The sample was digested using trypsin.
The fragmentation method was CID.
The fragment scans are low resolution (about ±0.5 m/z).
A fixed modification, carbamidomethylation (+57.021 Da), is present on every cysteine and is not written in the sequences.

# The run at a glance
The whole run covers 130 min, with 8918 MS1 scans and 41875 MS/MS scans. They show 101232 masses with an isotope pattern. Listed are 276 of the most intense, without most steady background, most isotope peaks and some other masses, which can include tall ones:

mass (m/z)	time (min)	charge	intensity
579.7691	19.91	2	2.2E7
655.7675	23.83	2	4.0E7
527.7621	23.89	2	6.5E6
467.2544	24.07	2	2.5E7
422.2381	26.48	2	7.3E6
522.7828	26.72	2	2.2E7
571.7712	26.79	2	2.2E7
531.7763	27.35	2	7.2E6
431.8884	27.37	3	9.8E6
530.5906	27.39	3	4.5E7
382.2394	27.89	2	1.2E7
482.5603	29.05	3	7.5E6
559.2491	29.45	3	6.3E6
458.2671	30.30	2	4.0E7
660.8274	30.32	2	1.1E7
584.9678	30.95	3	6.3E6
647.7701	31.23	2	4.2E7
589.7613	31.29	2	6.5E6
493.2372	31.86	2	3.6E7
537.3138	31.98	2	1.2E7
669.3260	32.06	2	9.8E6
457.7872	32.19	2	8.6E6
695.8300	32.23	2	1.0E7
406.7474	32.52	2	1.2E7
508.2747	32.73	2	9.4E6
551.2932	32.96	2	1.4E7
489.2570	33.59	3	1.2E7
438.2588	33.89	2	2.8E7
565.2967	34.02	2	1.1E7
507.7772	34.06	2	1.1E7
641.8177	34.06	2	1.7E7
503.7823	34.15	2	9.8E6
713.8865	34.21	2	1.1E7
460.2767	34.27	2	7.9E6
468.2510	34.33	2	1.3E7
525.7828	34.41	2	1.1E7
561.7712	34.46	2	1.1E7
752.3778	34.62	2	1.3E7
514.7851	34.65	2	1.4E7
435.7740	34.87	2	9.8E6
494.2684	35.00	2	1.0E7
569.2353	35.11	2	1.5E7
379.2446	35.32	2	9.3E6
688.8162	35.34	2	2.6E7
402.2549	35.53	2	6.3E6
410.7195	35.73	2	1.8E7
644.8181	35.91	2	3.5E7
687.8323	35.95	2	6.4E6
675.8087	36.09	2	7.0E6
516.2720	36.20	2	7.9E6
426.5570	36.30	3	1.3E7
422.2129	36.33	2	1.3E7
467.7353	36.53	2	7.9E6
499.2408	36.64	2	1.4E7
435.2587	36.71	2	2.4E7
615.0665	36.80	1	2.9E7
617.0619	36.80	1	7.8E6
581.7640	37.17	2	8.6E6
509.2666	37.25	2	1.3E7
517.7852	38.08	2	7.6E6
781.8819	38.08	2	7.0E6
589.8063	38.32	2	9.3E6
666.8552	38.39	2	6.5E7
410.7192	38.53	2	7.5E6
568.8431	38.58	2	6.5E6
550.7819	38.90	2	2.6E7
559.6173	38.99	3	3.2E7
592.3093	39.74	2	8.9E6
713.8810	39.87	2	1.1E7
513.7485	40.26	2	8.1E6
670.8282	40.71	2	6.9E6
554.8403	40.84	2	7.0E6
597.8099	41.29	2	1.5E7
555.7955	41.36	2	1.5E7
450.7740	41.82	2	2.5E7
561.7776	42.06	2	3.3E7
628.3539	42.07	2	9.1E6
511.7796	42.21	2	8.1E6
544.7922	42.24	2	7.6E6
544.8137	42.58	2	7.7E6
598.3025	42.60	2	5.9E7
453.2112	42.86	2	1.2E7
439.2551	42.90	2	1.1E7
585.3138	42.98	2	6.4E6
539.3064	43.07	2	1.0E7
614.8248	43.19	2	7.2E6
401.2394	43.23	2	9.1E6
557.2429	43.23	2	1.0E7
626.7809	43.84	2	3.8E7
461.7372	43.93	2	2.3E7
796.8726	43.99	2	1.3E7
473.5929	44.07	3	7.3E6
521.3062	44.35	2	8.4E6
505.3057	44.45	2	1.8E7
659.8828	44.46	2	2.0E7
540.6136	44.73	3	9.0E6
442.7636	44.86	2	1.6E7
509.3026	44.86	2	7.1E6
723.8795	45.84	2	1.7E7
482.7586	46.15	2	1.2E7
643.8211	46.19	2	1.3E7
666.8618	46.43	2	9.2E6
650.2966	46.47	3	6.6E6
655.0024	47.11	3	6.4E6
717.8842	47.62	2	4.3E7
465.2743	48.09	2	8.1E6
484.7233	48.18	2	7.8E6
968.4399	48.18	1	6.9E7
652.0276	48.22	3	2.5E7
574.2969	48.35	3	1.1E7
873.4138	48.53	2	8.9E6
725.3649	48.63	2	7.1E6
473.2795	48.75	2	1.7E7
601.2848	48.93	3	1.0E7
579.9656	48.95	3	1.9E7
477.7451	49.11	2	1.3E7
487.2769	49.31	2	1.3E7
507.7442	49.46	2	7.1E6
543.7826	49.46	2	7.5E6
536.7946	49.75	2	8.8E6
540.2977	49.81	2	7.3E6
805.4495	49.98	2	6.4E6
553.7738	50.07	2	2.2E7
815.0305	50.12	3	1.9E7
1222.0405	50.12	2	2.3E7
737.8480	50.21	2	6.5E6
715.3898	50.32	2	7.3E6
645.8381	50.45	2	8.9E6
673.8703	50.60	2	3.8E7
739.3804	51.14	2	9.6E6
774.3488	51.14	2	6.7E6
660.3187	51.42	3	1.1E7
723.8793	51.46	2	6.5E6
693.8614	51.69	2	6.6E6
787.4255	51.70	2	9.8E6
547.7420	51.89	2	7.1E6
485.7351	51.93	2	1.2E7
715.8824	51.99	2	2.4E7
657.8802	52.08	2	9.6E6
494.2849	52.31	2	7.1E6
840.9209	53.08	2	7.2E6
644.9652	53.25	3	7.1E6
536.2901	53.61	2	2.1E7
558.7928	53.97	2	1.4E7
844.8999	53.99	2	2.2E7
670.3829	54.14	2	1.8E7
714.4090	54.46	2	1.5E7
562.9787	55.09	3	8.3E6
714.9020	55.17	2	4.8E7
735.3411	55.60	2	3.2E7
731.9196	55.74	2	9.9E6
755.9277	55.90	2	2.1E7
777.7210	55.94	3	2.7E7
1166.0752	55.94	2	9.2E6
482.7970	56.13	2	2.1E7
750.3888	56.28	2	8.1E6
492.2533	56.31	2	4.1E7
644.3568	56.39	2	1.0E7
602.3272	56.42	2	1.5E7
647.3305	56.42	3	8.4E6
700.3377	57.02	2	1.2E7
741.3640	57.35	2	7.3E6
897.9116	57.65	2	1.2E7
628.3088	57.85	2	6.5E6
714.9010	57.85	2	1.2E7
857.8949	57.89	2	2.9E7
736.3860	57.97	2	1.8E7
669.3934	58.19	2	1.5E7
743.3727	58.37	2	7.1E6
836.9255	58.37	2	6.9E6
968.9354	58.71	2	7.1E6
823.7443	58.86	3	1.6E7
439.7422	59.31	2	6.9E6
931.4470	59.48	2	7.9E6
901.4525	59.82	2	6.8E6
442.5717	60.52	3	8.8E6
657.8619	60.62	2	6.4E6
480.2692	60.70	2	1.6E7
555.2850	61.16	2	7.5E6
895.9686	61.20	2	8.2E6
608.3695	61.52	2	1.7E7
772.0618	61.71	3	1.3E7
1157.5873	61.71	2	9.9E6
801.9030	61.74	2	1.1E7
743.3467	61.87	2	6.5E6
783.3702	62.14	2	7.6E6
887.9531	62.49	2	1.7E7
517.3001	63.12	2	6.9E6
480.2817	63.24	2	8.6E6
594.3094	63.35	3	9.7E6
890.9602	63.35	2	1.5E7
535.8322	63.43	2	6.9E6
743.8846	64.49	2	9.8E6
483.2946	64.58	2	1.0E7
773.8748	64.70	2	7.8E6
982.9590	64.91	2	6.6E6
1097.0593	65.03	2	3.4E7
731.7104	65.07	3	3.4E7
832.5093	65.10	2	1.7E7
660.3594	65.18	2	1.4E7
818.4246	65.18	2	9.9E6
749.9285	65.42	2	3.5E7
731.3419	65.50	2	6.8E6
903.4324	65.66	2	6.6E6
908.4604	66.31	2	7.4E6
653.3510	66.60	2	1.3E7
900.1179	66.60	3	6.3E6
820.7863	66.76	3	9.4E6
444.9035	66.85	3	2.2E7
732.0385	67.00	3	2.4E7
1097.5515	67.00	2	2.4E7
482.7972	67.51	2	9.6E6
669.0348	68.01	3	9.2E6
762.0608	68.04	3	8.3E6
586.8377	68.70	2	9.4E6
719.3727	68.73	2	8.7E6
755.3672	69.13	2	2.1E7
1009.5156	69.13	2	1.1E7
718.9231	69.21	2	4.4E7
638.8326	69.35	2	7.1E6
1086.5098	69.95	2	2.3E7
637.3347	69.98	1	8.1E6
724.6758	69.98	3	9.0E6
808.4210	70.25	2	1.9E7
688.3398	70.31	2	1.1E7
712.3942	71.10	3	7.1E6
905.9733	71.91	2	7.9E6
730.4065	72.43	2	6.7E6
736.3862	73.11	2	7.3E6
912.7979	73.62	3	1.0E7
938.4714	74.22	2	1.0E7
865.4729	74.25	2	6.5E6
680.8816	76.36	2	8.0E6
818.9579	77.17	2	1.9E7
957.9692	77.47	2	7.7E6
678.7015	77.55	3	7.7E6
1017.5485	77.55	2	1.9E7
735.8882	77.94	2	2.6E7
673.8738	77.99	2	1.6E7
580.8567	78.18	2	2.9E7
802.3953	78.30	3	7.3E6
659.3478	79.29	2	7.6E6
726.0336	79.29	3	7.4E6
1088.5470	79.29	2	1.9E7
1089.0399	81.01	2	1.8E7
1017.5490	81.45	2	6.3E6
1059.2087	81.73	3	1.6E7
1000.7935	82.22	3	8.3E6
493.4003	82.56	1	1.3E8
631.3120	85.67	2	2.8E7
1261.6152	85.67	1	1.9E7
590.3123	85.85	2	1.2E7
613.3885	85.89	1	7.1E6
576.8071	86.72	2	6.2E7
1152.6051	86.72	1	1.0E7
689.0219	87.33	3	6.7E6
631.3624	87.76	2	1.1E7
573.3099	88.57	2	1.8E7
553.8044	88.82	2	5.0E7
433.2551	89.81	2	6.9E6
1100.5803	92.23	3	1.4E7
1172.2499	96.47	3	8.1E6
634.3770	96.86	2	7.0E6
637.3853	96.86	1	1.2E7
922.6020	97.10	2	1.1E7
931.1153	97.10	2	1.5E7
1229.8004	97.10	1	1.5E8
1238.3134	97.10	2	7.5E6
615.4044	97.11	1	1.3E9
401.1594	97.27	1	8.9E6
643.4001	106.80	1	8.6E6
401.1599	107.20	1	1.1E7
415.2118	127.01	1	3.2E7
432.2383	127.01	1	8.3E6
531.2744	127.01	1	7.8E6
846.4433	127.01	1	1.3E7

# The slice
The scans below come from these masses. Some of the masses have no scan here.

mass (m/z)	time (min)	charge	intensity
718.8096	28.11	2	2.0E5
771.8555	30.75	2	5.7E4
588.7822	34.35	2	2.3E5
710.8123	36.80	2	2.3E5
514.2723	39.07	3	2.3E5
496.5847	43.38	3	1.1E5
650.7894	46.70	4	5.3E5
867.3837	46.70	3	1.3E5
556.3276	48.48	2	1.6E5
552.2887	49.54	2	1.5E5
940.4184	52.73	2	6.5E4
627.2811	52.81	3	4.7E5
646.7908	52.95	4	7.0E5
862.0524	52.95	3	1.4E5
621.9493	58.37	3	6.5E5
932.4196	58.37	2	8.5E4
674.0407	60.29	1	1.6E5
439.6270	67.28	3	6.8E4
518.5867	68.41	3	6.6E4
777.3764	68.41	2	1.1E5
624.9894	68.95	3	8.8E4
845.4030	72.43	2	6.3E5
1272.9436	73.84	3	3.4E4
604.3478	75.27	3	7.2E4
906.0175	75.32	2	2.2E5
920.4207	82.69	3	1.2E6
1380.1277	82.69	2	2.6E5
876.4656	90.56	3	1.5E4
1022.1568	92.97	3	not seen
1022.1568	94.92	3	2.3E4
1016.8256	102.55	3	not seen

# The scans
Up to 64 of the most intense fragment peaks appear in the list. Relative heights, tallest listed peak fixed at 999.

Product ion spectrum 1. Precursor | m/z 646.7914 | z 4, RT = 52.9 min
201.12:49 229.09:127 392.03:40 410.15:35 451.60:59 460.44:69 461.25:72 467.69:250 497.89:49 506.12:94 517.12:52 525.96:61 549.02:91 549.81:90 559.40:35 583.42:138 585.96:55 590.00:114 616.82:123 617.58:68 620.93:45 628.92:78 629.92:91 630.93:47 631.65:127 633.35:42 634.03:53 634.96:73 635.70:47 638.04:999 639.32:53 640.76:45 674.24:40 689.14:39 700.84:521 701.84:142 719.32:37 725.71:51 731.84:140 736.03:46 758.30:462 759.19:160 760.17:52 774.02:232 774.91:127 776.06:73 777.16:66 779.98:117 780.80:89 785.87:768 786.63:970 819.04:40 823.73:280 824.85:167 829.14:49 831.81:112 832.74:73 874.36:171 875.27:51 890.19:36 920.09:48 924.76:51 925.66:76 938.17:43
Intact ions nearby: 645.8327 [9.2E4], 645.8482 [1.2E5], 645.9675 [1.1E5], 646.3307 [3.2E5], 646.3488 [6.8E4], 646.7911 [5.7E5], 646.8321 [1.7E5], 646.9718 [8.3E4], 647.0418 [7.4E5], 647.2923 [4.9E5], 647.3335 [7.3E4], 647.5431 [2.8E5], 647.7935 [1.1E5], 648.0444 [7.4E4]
Interpretation: VEYGDATTTMDPADAHSISHYFR
Confidence in the match: almost certain
Annotation: y12^2+ or b20^3+ (700.84), y13^2+ (758.30), y14^2+ (823.73), y12^3+ (467.69), y15^2+ (874.36), y20^3+ (731.84), y15^3+ (583.42), b2 (229.09), y10^2+ (616.82), y13^3+ (506.12), a2 (201.12), b3 (392.03)

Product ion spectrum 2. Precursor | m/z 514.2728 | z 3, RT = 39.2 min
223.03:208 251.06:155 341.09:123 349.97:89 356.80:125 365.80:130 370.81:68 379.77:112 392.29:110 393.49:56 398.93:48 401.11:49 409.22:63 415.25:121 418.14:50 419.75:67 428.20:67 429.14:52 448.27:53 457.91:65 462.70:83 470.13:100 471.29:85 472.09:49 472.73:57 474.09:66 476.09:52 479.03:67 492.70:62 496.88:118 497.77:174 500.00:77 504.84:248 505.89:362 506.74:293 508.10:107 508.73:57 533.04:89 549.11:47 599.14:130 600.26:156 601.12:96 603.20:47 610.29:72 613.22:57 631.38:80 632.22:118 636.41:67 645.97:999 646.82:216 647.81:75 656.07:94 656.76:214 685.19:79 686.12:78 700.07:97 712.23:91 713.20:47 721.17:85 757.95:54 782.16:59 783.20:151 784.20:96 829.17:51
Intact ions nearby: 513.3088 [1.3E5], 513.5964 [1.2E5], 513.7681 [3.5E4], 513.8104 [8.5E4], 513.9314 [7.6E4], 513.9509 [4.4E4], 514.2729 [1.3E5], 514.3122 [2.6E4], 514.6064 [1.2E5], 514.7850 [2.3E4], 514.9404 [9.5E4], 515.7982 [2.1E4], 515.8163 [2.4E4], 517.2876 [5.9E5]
Interpretation: SYALHSVALEEPPK
Confidence in the match: more likely than not
Annotation: y12^2+ (645.97), a2 (223.03), b2 (251.06), y7 (783.20), y5 (599.14), y6^2+ (356.80), y3 (341.09), b8^2+ (415.25), b7^2+ (379.77), y7^2+ (392.29), y4 (470.13), y7 M+1 (784.20), y6 (712.23), b9-H2O^2+ (462.70), y11^2+ (610.29), b8 (829.17), y6 M+1 (713.20)

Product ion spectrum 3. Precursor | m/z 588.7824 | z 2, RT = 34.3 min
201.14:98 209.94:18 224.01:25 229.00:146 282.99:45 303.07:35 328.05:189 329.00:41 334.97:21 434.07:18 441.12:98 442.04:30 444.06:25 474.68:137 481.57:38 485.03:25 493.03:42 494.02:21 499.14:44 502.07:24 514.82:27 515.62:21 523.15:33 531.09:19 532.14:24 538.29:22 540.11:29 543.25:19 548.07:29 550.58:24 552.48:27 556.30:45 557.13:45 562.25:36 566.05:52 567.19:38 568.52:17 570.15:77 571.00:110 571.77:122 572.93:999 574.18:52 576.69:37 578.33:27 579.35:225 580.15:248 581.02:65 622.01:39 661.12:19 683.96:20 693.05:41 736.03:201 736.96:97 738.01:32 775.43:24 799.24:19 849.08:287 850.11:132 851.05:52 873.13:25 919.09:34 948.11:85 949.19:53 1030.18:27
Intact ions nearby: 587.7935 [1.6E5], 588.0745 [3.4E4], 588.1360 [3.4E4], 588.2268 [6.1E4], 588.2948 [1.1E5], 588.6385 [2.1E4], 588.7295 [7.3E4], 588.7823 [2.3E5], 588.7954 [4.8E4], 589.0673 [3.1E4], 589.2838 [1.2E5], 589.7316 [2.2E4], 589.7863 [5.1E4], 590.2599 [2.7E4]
Interpretation: DLVINECDAK
Confidence in the match: almost certain
Annotation: y7 (849.08), y6 (736.03), b3 (328.05), b2 (229.00), y8^2+ (474.68), y7 M+1 (850.11), b4 (441.12), a2 or y2-NH3 (201.14), y6 M+1 (736.96), y8 (948.11), y8 M+1 (949.19), y4 (493.03), y5 (622.01), b4 M+1 (442.04), b9 (1030.18)

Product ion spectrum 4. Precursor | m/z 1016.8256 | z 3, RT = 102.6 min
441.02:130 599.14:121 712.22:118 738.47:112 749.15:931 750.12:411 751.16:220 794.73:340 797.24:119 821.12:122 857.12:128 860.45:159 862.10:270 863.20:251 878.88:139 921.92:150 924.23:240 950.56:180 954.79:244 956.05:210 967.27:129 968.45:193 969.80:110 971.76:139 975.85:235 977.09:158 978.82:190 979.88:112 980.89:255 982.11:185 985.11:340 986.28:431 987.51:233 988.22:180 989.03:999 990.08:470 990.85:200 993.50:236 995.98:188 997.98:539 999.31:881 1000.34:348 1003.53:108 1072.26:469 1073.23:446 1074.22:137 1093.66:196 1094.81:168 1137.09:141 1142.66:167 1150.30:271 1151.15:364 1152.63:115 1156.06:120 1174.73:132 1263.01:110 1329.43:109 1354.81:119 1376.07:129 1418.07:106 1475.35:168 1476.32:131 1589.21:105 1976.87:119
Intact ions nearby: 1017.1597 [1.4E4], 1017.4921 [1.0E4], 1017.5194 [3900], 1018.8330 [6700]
Interpretation: TLCEDSDPMDVLVLMQEPILPGCFLR
Confidence in the match: highly likely
Annotation: b17^2+ (989.03), y6 (749.15), y9 (1072.26), y6 M+1 (750.12), b14^2+ (794.73), b20^2+ (1150.30), y7 (862.10), b16^2+ (924.23), b19^2+ (1093.66), b13 (1475.35), b15^2+ (860.45), b13 M+1 (1476.32), b7 (821.12), b13^2+ (738.47), y11 (1329.43), y24^2+ (1418.07)

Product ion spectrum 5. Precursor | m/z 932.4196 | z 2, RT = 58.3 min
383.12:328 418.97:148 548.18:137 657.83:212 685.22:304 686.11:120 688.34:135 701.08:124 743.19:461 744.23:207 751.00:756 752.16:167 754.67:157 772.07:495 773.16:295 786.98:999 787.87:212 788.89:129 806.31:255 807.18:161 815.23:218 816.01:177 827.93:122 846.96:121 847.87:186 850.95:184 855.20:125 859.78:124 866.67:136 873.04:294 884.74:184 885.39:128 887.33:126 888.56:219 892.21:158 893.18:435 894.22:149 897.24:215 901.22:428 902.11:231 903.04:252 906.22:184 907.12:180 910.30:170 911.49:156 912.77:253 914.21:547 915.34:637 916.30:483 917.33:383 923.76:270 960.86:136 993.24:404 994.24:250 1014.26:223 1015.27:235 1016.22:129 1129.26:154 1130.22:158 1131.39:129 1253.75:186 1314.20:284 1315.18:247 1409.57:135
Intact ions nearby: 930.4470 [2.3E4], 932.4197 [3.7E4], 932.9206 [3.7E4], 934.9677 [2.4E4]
Interpretation: SFEWGQDLESHEMLR
Confidence in the match: almost certain
Annotation: y12^2+ (751.00), y6 (772.07), y7 (901.22), y5 (685.22), y6 M+1 (773.16), y7 M+1 (902.11), y8 (1014.26), y13^2+ (815.23), y11^2+ (657.83), y9 (1129.26), y3 (418.97), y4 (548.18), y5 M+1 (686.11)

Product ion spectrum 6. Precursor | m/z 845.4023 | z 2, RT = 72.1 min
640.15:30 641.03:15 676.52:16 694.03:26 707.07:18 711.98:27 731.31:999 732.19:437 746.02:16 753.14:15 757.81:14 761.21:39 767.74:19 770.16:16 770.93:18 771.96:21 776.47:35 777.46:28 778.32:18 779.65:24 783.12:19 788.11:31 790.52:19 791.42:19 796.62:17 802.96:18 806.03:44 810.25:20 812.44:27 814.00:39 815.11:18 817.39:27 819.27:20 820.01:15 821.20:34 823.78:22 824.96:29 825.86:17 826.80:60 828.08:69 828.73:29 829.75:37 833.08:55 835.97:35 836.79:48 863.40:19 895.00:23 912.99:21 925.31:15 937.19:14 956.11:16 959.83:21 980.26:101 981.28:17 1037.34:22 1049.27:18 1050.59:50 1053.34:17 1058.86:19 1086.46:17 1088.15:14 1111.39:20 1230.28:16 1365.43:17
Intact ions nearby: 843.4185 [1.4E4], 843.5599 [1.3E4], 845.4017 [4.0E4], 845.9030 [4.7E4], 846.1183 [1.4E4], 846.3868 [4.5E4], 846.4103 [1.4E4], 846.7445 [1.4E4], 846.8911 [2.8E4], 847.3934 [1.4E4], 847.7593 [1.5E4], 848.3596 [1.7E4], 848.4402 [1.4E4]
Interpretation: unassigned

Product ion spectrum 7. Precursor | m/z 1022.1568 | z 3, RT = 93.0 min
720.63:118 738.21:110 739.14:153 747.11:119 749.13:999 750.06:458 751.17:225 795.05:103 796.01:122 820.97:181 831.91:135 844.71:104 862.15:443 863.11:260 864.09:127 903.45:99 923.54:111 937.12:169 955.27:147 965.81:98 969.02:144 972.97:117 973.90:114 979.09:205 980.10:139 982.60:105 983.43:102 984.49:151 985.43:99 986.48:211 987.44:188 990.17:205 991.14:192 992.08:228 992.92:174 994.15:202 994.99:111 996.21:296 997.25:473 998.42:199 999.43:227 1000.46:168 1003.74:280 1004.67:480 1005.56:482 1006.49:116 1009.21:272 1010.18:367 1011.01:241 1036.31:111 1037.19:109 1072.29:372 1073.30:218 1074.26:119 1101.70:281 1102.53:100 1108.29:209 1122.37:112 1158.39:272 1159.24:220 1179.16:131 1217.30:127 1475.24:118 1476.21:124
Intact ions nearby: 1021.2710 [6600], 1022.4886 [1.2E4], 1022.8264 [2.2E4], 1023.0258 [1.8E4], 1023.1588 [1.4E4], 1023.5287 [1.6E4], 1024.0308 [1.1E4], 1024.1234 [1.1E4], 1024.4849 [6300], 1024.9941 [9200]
Compared with scan 4, the neutral mass is about 15.99 Da heavier. The peaks in common include scan 4's b7, b13^2+, y6, y7 and y9. Moved by the same mass, divided by the ion's charge: that scan's b17^2+ to 997.25, b19^2+ to 1101.70, b20^2+ to 1158.39.
Interpretation: TLCEDSDPMDVLVLM[Oxidation]QEPILPGCFLR
Confidence in the match: highly likely
Annotation: y6 (749.13), b17^2+ (997.25), y6 M+1 (750.06), y7 (862.15), y9 (1072.29), b19^2+ (1101.70), b20^2+ (1158.39), y7 M+1 (863.11), y9 M+1 (1073.30), b7 (820.97), y19^2+ (1122.37), b13^2+ (738.21), y14^2+ (844.71), y13^2+ or b14^2+ (795.05)

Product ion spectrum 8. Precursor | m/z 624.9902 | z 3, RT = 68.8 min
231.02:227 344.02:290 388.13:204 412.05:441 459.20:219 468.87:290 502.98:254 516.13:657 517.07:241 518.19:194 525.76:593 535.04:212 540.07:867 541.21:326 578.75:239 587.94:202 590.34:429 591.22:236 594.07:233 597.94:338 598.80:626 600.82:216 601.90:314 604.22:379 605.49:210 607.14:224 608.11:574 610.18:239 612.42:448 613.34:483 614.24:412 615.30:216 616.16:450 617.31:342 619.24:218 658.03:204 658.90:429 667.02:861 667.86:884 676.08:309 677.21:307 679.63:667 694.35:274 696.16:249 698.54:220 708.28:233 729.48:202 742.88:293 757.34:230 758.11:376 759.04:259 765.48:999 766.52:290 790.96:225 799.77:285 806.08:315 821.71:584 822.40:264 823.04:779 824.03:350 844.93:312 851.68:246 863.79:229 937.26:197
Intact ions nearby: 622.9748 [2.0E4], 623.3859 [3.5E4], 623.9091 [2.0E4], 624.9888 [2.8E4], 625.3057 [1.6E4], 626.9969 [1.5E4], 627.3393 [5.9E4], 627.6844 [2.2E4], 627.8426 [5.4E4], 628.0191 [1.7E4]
Interpretation: TELPVPDNALFCGALQK
Confidence in the match: almost certain
Annotation: y14^2+ (765.48), b5 (540.07), y12^2+ (667.02), y7 (823.04), b12^2+ (679.63), y5 (516.13), b10^2+ (525.76), y15^2+ (821.71), b11-H2O^2+ (590.34), y7 M+1 (824.03), b5 M+1 (541.21), y6 (676.08), y8^2+ or b9^2+ (468.87), b3 (344.02), b15^2+ (799.77), y5 M+1 (517.07), b16^2+ (863.79), b2 (231.02), b15-H2O^2+ (790.96), y4 (459.20), y3 (388.13), b9 (937.26)

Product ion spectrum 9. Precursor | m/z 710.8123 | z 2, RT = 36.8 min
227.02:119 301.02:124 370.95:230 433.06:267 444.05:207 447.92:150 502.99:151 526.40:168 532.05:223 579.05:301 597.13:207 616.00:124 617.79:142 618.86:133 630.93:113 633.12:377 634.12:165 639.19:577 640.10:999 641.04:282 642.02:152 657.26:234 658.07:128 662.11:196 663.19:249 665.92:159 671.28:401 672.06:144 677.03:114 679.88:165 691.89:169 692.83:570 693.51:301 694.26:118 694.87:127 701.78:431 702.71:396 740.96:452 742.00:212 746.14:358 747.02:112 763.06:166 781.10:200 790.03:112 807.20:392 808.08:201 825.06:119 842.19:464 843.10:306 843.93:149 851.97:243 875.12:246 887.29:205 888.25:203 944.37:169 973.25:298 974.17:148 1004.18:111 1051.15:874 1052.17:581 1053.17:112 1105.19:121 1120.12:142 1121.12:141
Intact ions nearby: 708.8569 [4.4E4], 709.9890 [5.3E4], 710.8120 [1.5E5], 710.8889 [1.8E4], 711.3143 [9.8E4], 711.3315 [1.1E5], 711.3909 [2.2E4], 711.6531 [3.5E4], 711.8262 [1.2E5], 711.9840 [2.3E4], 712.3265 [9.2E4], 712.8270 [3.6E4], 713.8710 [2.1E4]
Interpretation: DGQFMTTPVSHSGG
Confidence in the match: highly likely
Annotation: y7 (640.10), y9 (842.19), p-H2O^2+ (701.78), y9 M+1 (843.10), b5 (579.05), y10 (973.25), y7 M+1 (641.04), y5 (444.05), b7 (781.10), b6-H2O (662.11), b7-H2O (763.06), b4 (447.92), y10 M+1 (974.17), b3 (301.02)

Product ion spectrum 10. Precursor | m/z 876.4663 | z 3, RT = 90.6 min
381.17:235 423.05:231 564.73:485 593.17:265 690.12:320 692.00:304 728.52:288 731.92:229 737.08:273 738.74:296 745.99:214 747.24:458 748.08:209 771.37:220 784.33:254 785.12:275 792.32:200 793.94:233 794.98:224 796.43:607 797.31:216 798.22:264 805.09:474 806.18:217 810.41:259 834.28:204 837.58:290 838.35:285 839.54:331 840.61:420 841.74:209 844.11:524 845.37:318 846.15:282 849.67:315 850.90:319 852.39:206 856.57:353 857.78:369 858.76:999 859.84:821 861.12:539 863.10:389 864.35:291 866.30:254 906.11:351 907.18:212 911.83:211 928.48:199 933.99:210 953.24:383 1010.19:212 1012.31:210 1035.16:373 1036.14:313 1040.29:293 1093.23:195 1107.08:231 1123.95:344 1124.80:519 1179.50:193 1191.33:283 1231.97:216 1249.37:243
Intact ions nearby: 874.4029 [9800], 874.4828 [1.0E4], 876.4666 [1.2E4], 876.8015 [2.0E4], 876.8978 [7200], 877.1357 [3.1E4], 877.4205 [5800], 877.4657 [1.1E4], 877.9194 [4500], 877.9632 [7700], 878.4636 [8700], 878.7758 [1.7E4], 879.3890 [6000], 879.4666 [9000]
Interpretation: AGEALGLDLLSNPELVETDPVISFK
Confidence in the match: highly likely
Annotation: b17^2+ (861.12), y7 (805.09), b15^2+ (747.24), b10 (953.24), y9 (1035.16), y8 (906.11), b22^2+ (1123.95), y6 (690.12), y9 M+1 (1036.14), b11 (1040.29), y15^2+ (837.58), y13^2+ (737.08), y5 (593.17), y3 (381.17), y7 M+1 (806.18), b24-H2O^2+ (1231.97), y8 M+1 (907.18), b18^2+ (911.83), a11 (1012.31), b17-H2O^2+ (852.39), y20^2+ (1093.23)

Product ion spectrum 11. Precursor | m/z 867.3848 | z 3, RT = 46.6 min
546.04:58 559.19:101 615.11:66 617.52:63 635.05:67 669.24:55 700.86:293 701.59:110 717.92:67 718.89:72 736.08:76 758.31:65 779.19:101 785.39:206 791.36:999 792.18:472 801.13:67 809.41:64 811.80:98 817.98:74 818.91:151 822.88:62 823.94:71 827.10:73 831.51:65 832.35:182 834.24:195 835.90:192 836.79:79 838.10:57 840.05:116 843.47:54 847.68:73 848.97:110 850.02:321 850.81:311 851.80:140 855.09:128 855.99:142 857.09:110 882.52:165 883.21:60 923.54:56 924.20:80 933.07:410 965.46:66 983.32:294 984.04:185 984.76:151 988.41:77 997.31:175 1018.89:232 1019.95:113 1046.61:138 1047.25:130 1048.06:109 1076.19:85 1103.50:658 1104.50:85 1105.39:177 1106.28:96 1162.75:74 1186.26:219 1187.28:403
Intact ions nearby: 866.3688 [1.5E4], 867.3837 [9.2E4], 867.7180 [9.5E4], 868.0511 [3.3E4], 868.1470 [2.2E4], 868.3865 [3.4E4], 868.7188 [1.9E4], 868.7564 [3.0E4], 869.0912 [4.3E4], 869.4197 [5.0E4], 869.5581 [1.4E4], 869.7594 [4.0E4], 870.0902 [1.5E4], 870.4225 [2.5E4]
Interpretation: VEYGDATTTM[Oxidation]DPADAHSISHYFR
Confidence in the match: almost certain
Annotation: y21^3+ (791.36), y16^2+ (933.07), y17^2+ (983.32), y12^2+ (700.86), y18^2+ (1018.89), y14^2+ (832.35), y20^2+ (1105.39), y15^2+ (882.52), y8 (1046.61), y13^2+ (758.31)

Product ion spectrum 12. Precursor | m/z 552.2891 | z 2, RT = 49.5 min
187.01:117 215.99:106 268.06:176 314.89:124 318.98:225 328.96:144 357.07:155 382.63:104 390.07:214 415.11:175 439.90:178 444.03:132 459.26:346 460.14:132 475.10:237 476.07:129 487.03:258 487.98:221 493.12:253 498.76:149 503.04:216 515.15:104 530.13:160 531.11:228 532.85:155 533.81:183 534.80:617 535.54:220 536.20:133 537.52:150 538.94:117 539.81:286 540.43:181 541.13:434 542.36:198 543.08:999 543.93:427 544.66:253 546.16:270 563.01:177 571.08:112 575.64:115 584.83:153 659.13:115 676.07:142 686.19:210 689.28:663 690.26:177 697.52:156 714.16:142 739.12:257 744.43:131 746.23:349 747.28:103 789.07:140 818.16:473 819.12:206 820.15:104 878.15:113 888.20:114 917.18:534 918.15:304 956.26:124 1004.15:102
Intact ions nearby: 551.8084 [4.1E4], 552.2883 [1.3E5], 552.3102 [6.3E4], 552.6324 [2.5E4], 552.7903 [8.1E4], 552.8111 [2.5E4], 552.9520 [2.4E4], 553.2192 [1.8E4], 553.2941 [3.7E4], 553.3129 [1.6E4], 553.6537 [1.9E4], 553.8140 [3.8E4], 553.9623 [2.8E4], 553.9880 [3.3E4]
Interpretation: VSVEWLAGDK
Confidence in the match: almost certain
Annotation: p-H2O^2+ (543.08), y6 (689.28), y8 (917.18), y7 (818.16), y8^2+ (459.26), y8 M+1 (918.15), y3 (318.98), y5 (503.04), y4 (390.07), y7 M+1 (819.12), y6 M+1 (690.26), b3-H2O (268.06), b4 (415.11), b6 (714.16), b2 (187.01), y9 (1004.15)

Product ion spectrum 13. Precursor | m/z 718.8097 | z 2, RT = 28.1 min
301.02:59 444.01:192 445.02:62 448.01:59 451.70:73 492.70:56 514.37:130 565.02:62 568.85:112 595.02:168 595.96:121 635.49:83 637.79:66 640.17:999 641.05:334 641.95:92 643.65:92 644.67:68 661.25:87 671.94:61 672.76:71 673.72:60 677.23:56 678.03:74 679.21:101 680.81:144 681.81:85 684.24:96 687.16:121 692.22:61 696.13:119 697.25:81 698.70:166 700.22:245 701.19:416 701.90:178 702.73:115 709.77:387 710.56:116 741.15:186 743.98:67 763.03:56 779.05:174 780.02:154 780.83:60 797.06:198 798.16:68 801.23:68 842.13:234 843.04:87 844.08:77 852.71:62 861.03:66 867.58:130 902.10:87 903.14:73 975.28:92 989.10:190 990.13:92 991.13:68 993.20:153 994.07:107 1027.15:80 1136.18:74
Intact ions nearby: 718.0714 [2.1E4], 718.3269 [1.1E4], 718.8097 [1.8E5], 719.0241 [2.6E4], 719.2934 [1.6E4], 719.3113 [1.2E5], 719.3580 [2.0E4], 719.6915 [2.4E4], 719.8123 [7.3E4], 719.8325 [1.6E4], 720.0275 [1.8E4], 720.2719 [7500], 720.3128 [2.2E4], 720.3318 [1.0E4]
Against scan 9, this peptide measures about 15.99 Da heavier. Recurring here: scan 9's b3, b4, y5, y7 and y9. Shifted by that mass: that scan's b5 to 595.02, b7 to 797.06.
Interpretation: DGQFM[Oxidation]TTPVSHSGG
Confidence in the match: almost certain
Annotation: y7 (640.17), p-H2O^2+ (709.77), y7 M+1 (641.05), y9 (842.13), b7 (797.06), y5 (444.01), y8 (741.15), b7-H2O (779.05), b5 (595.02), b9 (993.20), b6 (696.13), y11^2+ (568.85), b9 M+1 (994.07), b9-H2O (975.28), y13^2+ (661.25), y9 M+1 (843.04), b6-H2O (678.03), y11 (1136.18), b7 M+1 (798.16), y5 M+1 (445.02), b4 (448.01), b3 (301.02)

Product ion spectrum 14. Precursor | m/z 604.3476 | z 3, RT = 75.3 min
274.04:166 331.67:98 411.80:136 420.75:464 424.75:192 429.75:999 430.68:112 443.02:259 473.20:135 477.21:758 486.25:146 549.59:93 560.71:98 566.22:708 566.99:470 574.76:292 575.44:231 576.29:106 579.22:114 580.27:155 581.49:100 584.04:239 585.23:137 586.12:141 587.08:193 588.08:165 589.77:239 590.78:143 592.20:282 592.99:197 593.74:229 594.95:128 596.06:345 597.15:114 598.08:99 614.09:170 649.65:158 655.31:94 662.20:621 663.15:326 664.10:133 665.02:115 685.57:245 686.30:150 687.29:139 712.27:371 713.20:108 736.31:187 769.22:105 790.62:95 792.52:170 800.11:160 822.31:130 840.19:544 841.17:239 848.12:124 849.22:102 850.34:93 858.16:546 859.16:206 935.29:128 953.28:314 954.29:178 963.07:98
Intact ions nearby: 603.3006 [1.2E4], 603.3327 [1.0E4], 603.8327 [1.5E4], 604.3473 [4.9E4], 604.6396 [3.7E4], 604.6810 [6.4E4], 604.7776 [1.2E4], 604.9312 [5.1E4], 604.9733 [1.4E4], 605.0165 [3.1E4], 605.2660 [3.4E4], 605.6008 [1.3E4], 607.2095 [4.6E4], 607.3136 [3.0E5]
Interpretation: VIGTLLGSVLPDGTVDVR
Confidence in the match: highly likely
Annotation: y8^2+ (429.75), b10^2+ (477.21), b14^2+ (662.20), y8 (858.16), b9 (840.19), b9^2+ (420.75), b10 (953.28), b9 M+1 (841.17), y8 M+1 (859.16), b10 M+1 (954.29), y2 (274.04), y9^2+ (486.25), y11^2+ or b6-H2O (579.22), b16^2+ (769.22)

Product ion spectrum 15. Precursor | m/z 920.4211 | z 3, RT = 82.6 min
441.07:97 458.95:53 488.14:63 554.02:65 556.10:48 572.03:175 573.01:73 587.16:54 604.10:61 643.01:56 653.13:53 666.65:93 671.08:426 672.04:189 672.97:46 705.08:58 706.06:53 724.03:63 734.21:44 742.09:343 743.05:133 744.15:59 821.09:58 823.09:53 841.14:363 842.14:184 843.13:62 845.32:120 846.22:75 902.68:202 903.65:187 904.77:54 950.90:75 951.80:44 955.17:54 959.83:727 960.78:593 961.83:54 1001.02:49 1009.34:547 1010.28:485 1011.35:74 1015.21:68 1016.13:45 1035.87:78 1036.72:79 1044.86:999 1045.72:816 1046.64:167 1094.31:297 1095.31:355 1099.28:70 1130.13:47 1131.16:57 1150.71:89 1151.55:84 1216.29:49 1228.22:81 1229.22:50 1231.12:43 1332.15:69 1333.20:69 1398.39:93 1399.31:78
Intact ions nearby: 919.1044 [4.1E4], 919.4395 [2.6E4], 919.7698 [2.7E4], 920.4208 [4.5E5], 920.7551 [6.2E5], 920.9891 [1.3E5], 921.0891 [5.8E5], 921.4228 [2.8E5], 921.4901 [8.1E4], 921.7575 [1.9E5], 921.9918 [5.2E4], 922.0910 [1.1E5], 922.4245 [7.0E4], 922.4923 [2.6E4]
Interpretation: DDVELVAVNDPFITTDYM[Oxidation]TYM[Oxidation]FK
Confidence in the match: almost certain
Annotation: y17^2+ (1044.86), y15^2+ (959.83), y16^2+ (1009.34), b6 (671.08), b8 (841.14), b7 (742.09), y18^2+ (1094.31), y14^2+ (902.68), b6 M+1 (672.04), b8 M+1 (842.14), b5 (572.03), b7 M+1 (743.05), y13^2+ (845.32), y3 (441.07), y10^2+ (666.65), y19^2+ or b20-H2O^2+ (1150.71), b5 M+1 (573.01), y7 (1015.21), b5-H2O (554.02), y4 (604.10), y5 (705.08), b9 (955.17), b4 (458.95), b6-H2O (653.13), y8 (1130.13), y7 M+1 (1016.13)

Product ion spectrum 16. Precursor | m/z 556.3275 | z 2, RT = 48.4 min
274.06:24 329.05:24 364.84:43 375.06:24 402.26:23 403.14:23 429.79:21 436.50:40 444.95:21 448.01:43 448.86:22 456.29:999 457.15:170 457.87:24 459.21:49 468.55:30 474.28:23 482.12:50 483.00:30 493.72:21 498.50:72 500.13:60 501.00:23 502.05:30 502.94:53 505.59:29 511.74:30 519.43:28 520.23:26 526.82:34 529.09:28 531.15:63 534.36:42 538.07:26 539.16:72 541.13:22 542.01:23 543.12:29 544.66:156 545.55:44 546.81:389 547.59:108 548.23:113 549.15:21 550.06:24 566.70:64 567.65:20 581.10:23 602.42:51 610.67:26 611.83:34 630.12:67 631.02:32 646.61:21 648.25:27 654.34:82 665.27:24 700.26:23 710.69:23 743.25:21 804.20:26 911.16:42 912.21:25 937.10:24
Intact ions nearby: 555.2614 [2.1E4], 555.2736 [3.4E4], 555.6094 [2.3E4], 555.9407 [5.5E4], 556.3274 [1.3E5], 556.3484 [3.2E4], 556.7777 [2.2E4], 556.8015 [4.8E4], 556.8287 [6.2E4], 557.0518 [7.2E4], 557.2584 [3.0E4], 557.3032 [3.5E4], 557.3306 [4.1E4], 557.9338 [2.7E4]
Interpretation: SLPAIVEQVR
Confidence in the match: almost certain
Annotation: y8^2+ (456.29), p-NH3^2+ (548.23), y5 (630.12), y4 (531.15), b5 (482.12), y5 M+1 (631.02), y2 (274.06), b6 (581.10), y6 (743.25)

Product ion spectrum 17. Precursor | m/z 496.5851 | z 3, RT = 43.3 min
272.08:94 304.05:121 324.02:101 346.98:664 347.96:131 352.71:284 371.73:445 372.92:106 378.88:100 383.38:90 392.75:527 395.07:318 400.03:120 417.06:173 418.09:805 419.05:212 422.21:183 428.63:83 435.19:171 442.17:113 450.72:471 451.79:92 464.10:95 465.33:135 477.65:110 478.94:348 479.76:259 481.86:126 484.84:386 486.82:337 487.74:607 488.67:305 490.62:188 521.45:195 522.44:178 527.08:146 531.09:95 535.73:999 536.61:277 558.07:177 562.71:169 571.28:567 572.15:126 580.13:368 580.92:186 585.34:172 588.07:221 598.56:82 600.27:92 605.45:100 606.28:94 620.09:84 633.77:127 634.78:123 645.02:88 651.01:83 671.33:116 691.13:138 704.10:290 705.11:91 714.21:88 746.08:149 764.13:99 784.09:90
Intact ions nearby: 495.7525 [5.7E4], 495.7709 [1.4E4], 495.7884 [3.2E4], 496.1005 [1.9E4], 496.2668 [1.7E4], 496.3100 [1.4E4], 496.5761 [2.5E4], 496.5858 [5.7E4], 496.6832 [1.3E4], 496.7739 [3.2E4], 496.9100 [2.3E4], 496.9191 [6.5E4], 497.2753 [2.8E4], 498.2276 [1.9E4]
Interpretation: FFHSINPGGLAGDR
Confidence in the match: almost certain
Annotation: b10^2+ (535.73), y4 (418.09), y3 (346.98), b11^2+ (571.28), b8^2+ (450.72), y8^2+ (371.73), b9^2+ (478.94), y6 (588.07), y4 M+1 (419.05), p-H2O^3+ (490.62), b7^2+ (422.21), b6 (746.08), y5 (531.09), y9^2+ (428.63)

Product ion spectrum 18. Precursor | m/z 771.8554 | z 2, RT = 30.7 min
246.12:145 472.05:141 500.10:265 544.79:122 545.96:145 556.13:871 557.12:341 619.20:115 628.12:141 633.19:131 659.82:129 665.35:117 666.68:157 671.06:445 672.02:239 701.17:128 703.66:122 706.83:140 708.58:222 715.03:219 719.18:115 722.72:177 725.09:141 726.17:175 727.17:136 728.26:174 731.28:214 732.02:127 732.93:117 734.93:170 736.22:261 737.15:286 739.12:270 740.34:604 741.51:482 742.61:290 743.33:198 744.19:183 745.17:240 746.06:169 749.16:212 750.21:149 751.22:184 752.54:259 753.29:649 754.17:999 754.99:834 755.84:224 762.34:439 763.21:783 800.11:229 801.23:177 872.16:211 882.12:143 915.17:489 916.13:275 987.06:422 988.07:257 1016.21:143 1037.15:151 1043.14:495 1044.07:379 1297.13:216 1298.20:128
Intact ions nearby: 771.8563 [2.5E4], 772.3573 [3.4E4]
Interpretation: AADEIQDEDPNVAR
Confidence in the match: almost certain
Annotation: y5 (556.13), y9 (1043.14), y8 (915.17), y6 (671.06), b9 (987.06), y9 M+1 (1044.07), y5 M+1 (557.12), y8 M+1 (916.13), b5 (500.10), y13^2+ (736.22), b9 M+1 (988.07), y6 M+1 (672.02), y7 (800.11), b12 (1297.13), b8 (872.16), y2 (246.12), b6 (628.12), a5 (472.05), b7-H2O (725.09), b12 M+1 (1298.20)

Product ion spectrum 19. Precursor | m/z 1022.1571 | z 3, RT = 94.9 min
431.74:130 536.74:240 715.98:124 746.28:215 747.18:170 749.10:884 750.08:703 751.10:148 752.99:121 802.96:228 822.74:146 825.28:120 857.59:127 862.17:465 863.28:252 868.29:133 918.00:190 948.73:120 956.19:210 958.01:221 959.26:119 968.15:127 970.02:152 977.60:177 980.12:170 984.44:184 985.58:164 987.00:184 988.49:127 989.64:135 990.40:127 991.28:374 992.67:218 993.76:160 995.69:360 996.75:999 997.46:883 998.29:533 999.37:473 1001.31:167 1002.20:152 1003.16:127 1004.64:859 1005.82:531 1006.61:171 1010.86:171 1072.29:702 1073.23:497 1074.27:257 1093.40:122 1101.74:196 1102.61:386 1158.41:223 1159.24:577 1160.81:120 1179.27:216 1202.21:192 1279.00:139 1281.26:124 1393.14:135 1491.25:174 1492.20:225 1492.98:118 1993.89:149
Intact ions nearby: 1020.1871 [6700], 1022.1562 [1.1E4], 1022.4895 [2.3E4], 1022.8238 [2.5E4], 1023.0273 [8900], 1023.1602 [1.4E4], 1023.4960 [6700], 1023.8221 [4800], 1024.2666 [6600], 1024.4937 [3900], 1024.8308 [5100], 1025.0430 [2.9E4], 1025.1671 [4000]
The same precursor as scan 7, but 2 min later. A modification may sit on another residue here, which would move the fragments between the two sites. The peaks in common include that scan's b17^2+, b19^2+, b20^2+, y6, y7 and y9.
Interpretation: TLCEDSDPM[Oxidation]DVLVLMQEPILPGCFLR
Confidence in the match: highly likely
Annotation: b17^2+ (996.75), y6 (749.10), y9 (1072.29), y9 M+1 (1073.23), y7 (862.17), y17-H2O^2+ (991.28), y7 M+1 (863.28), y9^2+ (536.74), b14^2+ or b7-H2O (802.96), b20^2+ (1158.41), b13^2+ (746.28), b19^2+ (1101.74), b8 (918.00), b13 (1491.25), b15^2+ (868.29), y7^2+ (431.74), y22^2+ (1281.26)

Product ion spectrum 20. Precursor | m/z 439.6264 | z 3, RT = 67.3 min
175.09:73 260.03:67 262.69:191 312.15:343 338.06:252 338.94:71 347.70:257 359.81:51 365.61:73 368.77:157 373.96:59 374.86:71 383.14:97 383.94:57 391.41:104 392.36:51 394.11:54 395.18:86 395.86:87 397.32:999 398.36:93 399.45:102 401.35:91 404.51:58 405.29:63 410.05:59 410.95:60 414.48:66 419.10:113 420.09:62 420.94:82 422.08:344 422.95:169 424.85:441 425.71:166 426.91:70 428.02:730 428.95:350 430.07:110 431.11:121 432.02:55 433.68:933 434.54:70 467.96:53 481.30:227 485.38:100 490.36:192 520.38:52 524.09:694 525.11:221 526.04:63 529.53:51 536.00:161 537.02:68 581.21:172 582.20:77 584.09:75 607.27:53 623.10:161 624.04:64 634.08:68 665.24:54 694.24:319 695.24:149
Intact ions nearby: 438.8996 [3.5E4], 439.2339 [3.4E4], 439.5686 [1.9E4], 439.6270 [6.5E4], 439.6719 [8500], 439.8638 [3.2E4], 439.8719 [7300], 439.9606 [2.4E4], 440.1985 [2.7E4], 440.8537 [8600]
Interpretation: KLLLLLVSVYR
Confidence in the match: almost certain
Annotation: b7^2+ (397.32), p-H2O^3+ (433.68), y4 (524.09), y7^2+ (424.85), y5^2+ (312.15), b6 (694.24), b6^2+ (347.70), y2 (338.06), y4 M+1 (525.11), b9^2+ (490.36), y4^2+ (262.69), b5 (581.21), y5 (623.10), y6^2+ (368.77), b6 M+1 (695.24), y3-H2O (419.10), b5 M+1 (582.20), y5 M+1 (624.04)

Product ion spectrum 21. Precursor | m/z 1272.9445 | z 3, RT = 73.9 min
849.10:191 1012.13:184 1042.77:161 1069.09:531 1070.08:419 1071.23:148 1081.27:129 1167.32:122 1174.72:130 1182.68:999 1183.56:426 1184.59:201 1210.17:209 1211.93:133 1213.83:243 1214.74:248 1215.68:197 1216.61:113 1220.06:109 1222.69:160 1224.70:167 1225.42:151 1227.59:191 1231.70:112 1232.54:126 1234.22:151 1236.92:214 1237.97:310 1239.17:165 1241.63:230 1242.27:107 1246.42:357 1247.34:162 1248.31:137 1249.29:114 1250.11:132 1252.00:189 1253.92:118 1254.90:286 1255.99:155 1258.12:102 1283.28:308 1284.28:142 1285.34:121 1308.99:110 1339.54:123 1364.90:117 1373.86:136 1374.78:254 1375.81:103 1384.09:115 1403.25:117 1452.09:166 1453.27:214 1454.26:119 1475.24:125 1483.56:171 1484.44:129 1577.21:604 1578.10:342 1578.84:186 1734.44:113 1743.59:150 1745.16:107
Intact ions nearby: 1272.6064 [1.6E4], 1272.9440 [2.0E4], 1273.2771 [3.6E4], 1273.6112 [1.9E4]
Interpretation: FLETGDPQYSWQPPKDEWQSITLGYTSGTTASPK as its M+1 isotope
Confidence in the match: highly likely
Annotation: y22^2+ (1182.68), y28^2+ (1577.21), y11 (1069.09), y11 M+1 (1070.08), y23^2+ (1246.42), y13 (1283.28), b20^2+ (1210.17), y9 (849.10), y10 (1012.13), y15 (1483.56), y13 M+1 (1284.28), b23^2+ or y25-H2O^2+ (1373.86), y15 M+1 (1484.44), y24^2+ (1339.54)

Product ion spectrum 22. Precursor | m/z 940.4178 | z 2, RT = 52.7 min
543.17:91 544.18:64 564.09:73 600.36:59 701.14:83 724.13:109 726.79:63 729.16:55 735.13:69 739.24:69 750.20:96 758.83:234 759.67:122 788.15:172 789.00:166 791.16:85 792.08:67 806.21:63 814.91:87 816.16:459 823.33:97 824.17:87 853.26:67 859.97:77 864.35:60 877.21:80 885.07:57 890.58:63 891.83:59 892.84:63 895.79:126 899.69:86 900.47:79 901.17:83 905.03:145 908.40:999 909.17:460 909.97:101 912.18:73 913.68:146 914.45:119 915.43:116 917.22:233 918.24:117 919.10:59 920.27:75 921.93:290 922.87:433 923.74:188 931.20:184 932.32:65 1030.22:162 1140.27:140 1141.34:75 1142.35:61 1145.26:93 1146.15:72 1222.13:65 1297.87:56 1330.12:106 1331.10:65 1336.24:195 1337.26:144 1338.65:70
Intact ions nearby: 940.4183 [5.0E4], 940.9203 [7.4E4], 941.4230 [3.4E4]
Compared with scan 5, this peptide measures about 16.00 Da heavier. Moved by the same mass: scan 5's y4 to 564.09, y5 to 701.14, y6 to 788.15, y7 to 917.22, y8 to 1030.22.
Interpretation: SFEWGQDLESHEM[Oxidation]LR
Confidence in the match: almost certain
Annotation: y12^2+ (758.83), y7 (917.22), p-H2O^2+ (931.20), y6 (788.15), y8 (1030.22), y7 M+1 (918.24), y13^2+ (823.33), y9 (1145.26), y5 (701.14), y4 (564.09), y9 M+1 (1146.15), b6 (735.13)

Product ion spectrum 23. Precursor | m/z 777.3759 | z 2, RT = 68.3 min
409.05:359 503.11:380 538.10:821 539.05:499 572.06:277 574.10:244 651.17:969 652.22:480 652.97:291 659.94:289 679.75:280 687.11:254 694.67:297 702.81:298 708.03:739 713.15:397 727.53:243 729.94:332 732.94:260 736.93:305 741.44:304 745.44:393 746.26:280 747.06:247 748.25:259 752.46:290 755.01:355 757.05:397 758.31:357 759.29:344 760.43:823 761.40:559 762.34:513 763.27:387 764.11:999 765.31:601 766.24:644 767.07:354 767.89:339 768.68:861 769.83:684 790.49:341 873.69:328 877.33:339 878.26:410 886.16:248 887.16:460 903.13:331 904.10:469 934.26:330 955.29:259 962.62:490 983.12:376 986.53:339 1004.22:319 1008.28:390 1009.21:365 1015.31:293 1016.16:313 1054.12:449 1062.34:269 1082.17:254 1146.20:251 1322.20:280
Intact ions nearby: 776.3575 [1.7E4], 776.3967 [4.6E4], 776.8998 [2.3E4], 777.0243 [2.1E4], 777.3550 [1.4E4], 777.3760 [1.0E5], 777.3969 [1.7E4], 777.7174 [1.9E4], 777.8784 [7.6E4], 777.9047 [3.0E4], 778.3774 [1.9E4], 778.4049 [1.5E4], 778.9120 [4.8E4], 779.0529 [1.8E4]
Interpretation: CANEAMLIIEAYR
Confidence in the match: almost certain
Annotation: y6 (764.11), y5 (651.17), y4 (538.10), y6 M+1 (765.31), y5 M+1 (652.22), y8 (1008.28), y3 (409.05), y7 (877.33), b8 (903.13), b9 (1016.16), b6-NH3 (659.94), y9-NH3 (1062.34), b8-NH3 (886.16)

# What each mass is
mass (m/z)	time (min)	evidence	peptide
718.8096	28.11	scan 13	DGQFM[Oxidation]TTPVSHSGG
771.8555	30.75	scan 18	AADEIQDEDPNVAR
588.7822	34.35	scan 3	DLVINECDAK
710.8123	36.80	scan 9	DGQFMTTPVSHSGG
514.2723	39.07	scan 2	SYALHSVALEEPPK (uncertain)
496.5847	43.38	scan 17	FFHSINPGGLAGDR
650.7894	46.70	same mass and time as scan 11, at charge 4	VEYGDATTTM[Oxidation]DPADAHSISHYFR
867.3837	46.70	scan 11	VEYGDATTTM[Oxidation]DPADAHSISHYFR
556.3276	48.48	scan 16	SLPAIVEQVR
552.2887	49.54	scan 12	VSVEWLAGDK
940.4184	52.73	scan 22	SFEWGQDLESHEM[Oxidation]LR
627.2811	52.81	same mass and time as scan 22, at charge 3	SFEWGQDLESHEM[Oxidation]LR
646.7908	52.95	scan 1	VEYGDATTTMDPADAHSISHYFR
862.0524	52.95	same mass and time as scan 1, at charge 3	VEYGDATTTMDPADAHSISHYFR
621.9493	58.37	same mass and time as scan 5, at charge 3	SFEWGQDLESHEMLR
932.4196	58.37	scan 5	SFEWGQDLESHEMLR
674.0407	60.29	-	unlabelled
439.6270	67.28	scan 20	KLLLLLVSVYR
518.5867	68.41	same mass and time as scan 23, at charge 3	CANEAMLIIEAYR
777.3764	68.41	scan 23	CANEAMLIIEAYR
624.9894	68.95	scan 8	TELPVPDNALFCGALQK
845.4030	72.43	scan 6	unlabelled
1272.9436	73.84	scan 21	FLETGDPQYSWQPPKDEWQSITLGYTSGTTASPK as its M+1 isotope
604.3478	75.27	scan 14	VIGTLLGSVLPDGTVDVR
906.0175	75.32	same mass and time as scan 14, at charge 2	VIGTLLGSVLPDGTVDVR
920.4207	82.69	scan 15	DDVELVAVNDPFITTDYM[Oxidation]TYM[Oxidation]FK
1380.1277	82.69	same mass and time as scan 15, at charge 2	DDVELVAVNDPFITTDYM[Oxidation]TYM[Oxidation]FK
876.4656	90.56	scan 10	AGEALGLDLLSNPELVETDPVISFK
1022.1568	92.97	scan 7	TLCEDSDPMDVLVLM[Oxidation]QEPILPGCFLR
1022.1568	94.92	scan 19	TLCEDSDPM[Oxidation]DVLVLMQEPILPGCFLR
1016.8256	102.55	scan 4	TLCEDSDPMDVLVLMQEPILPGCFLR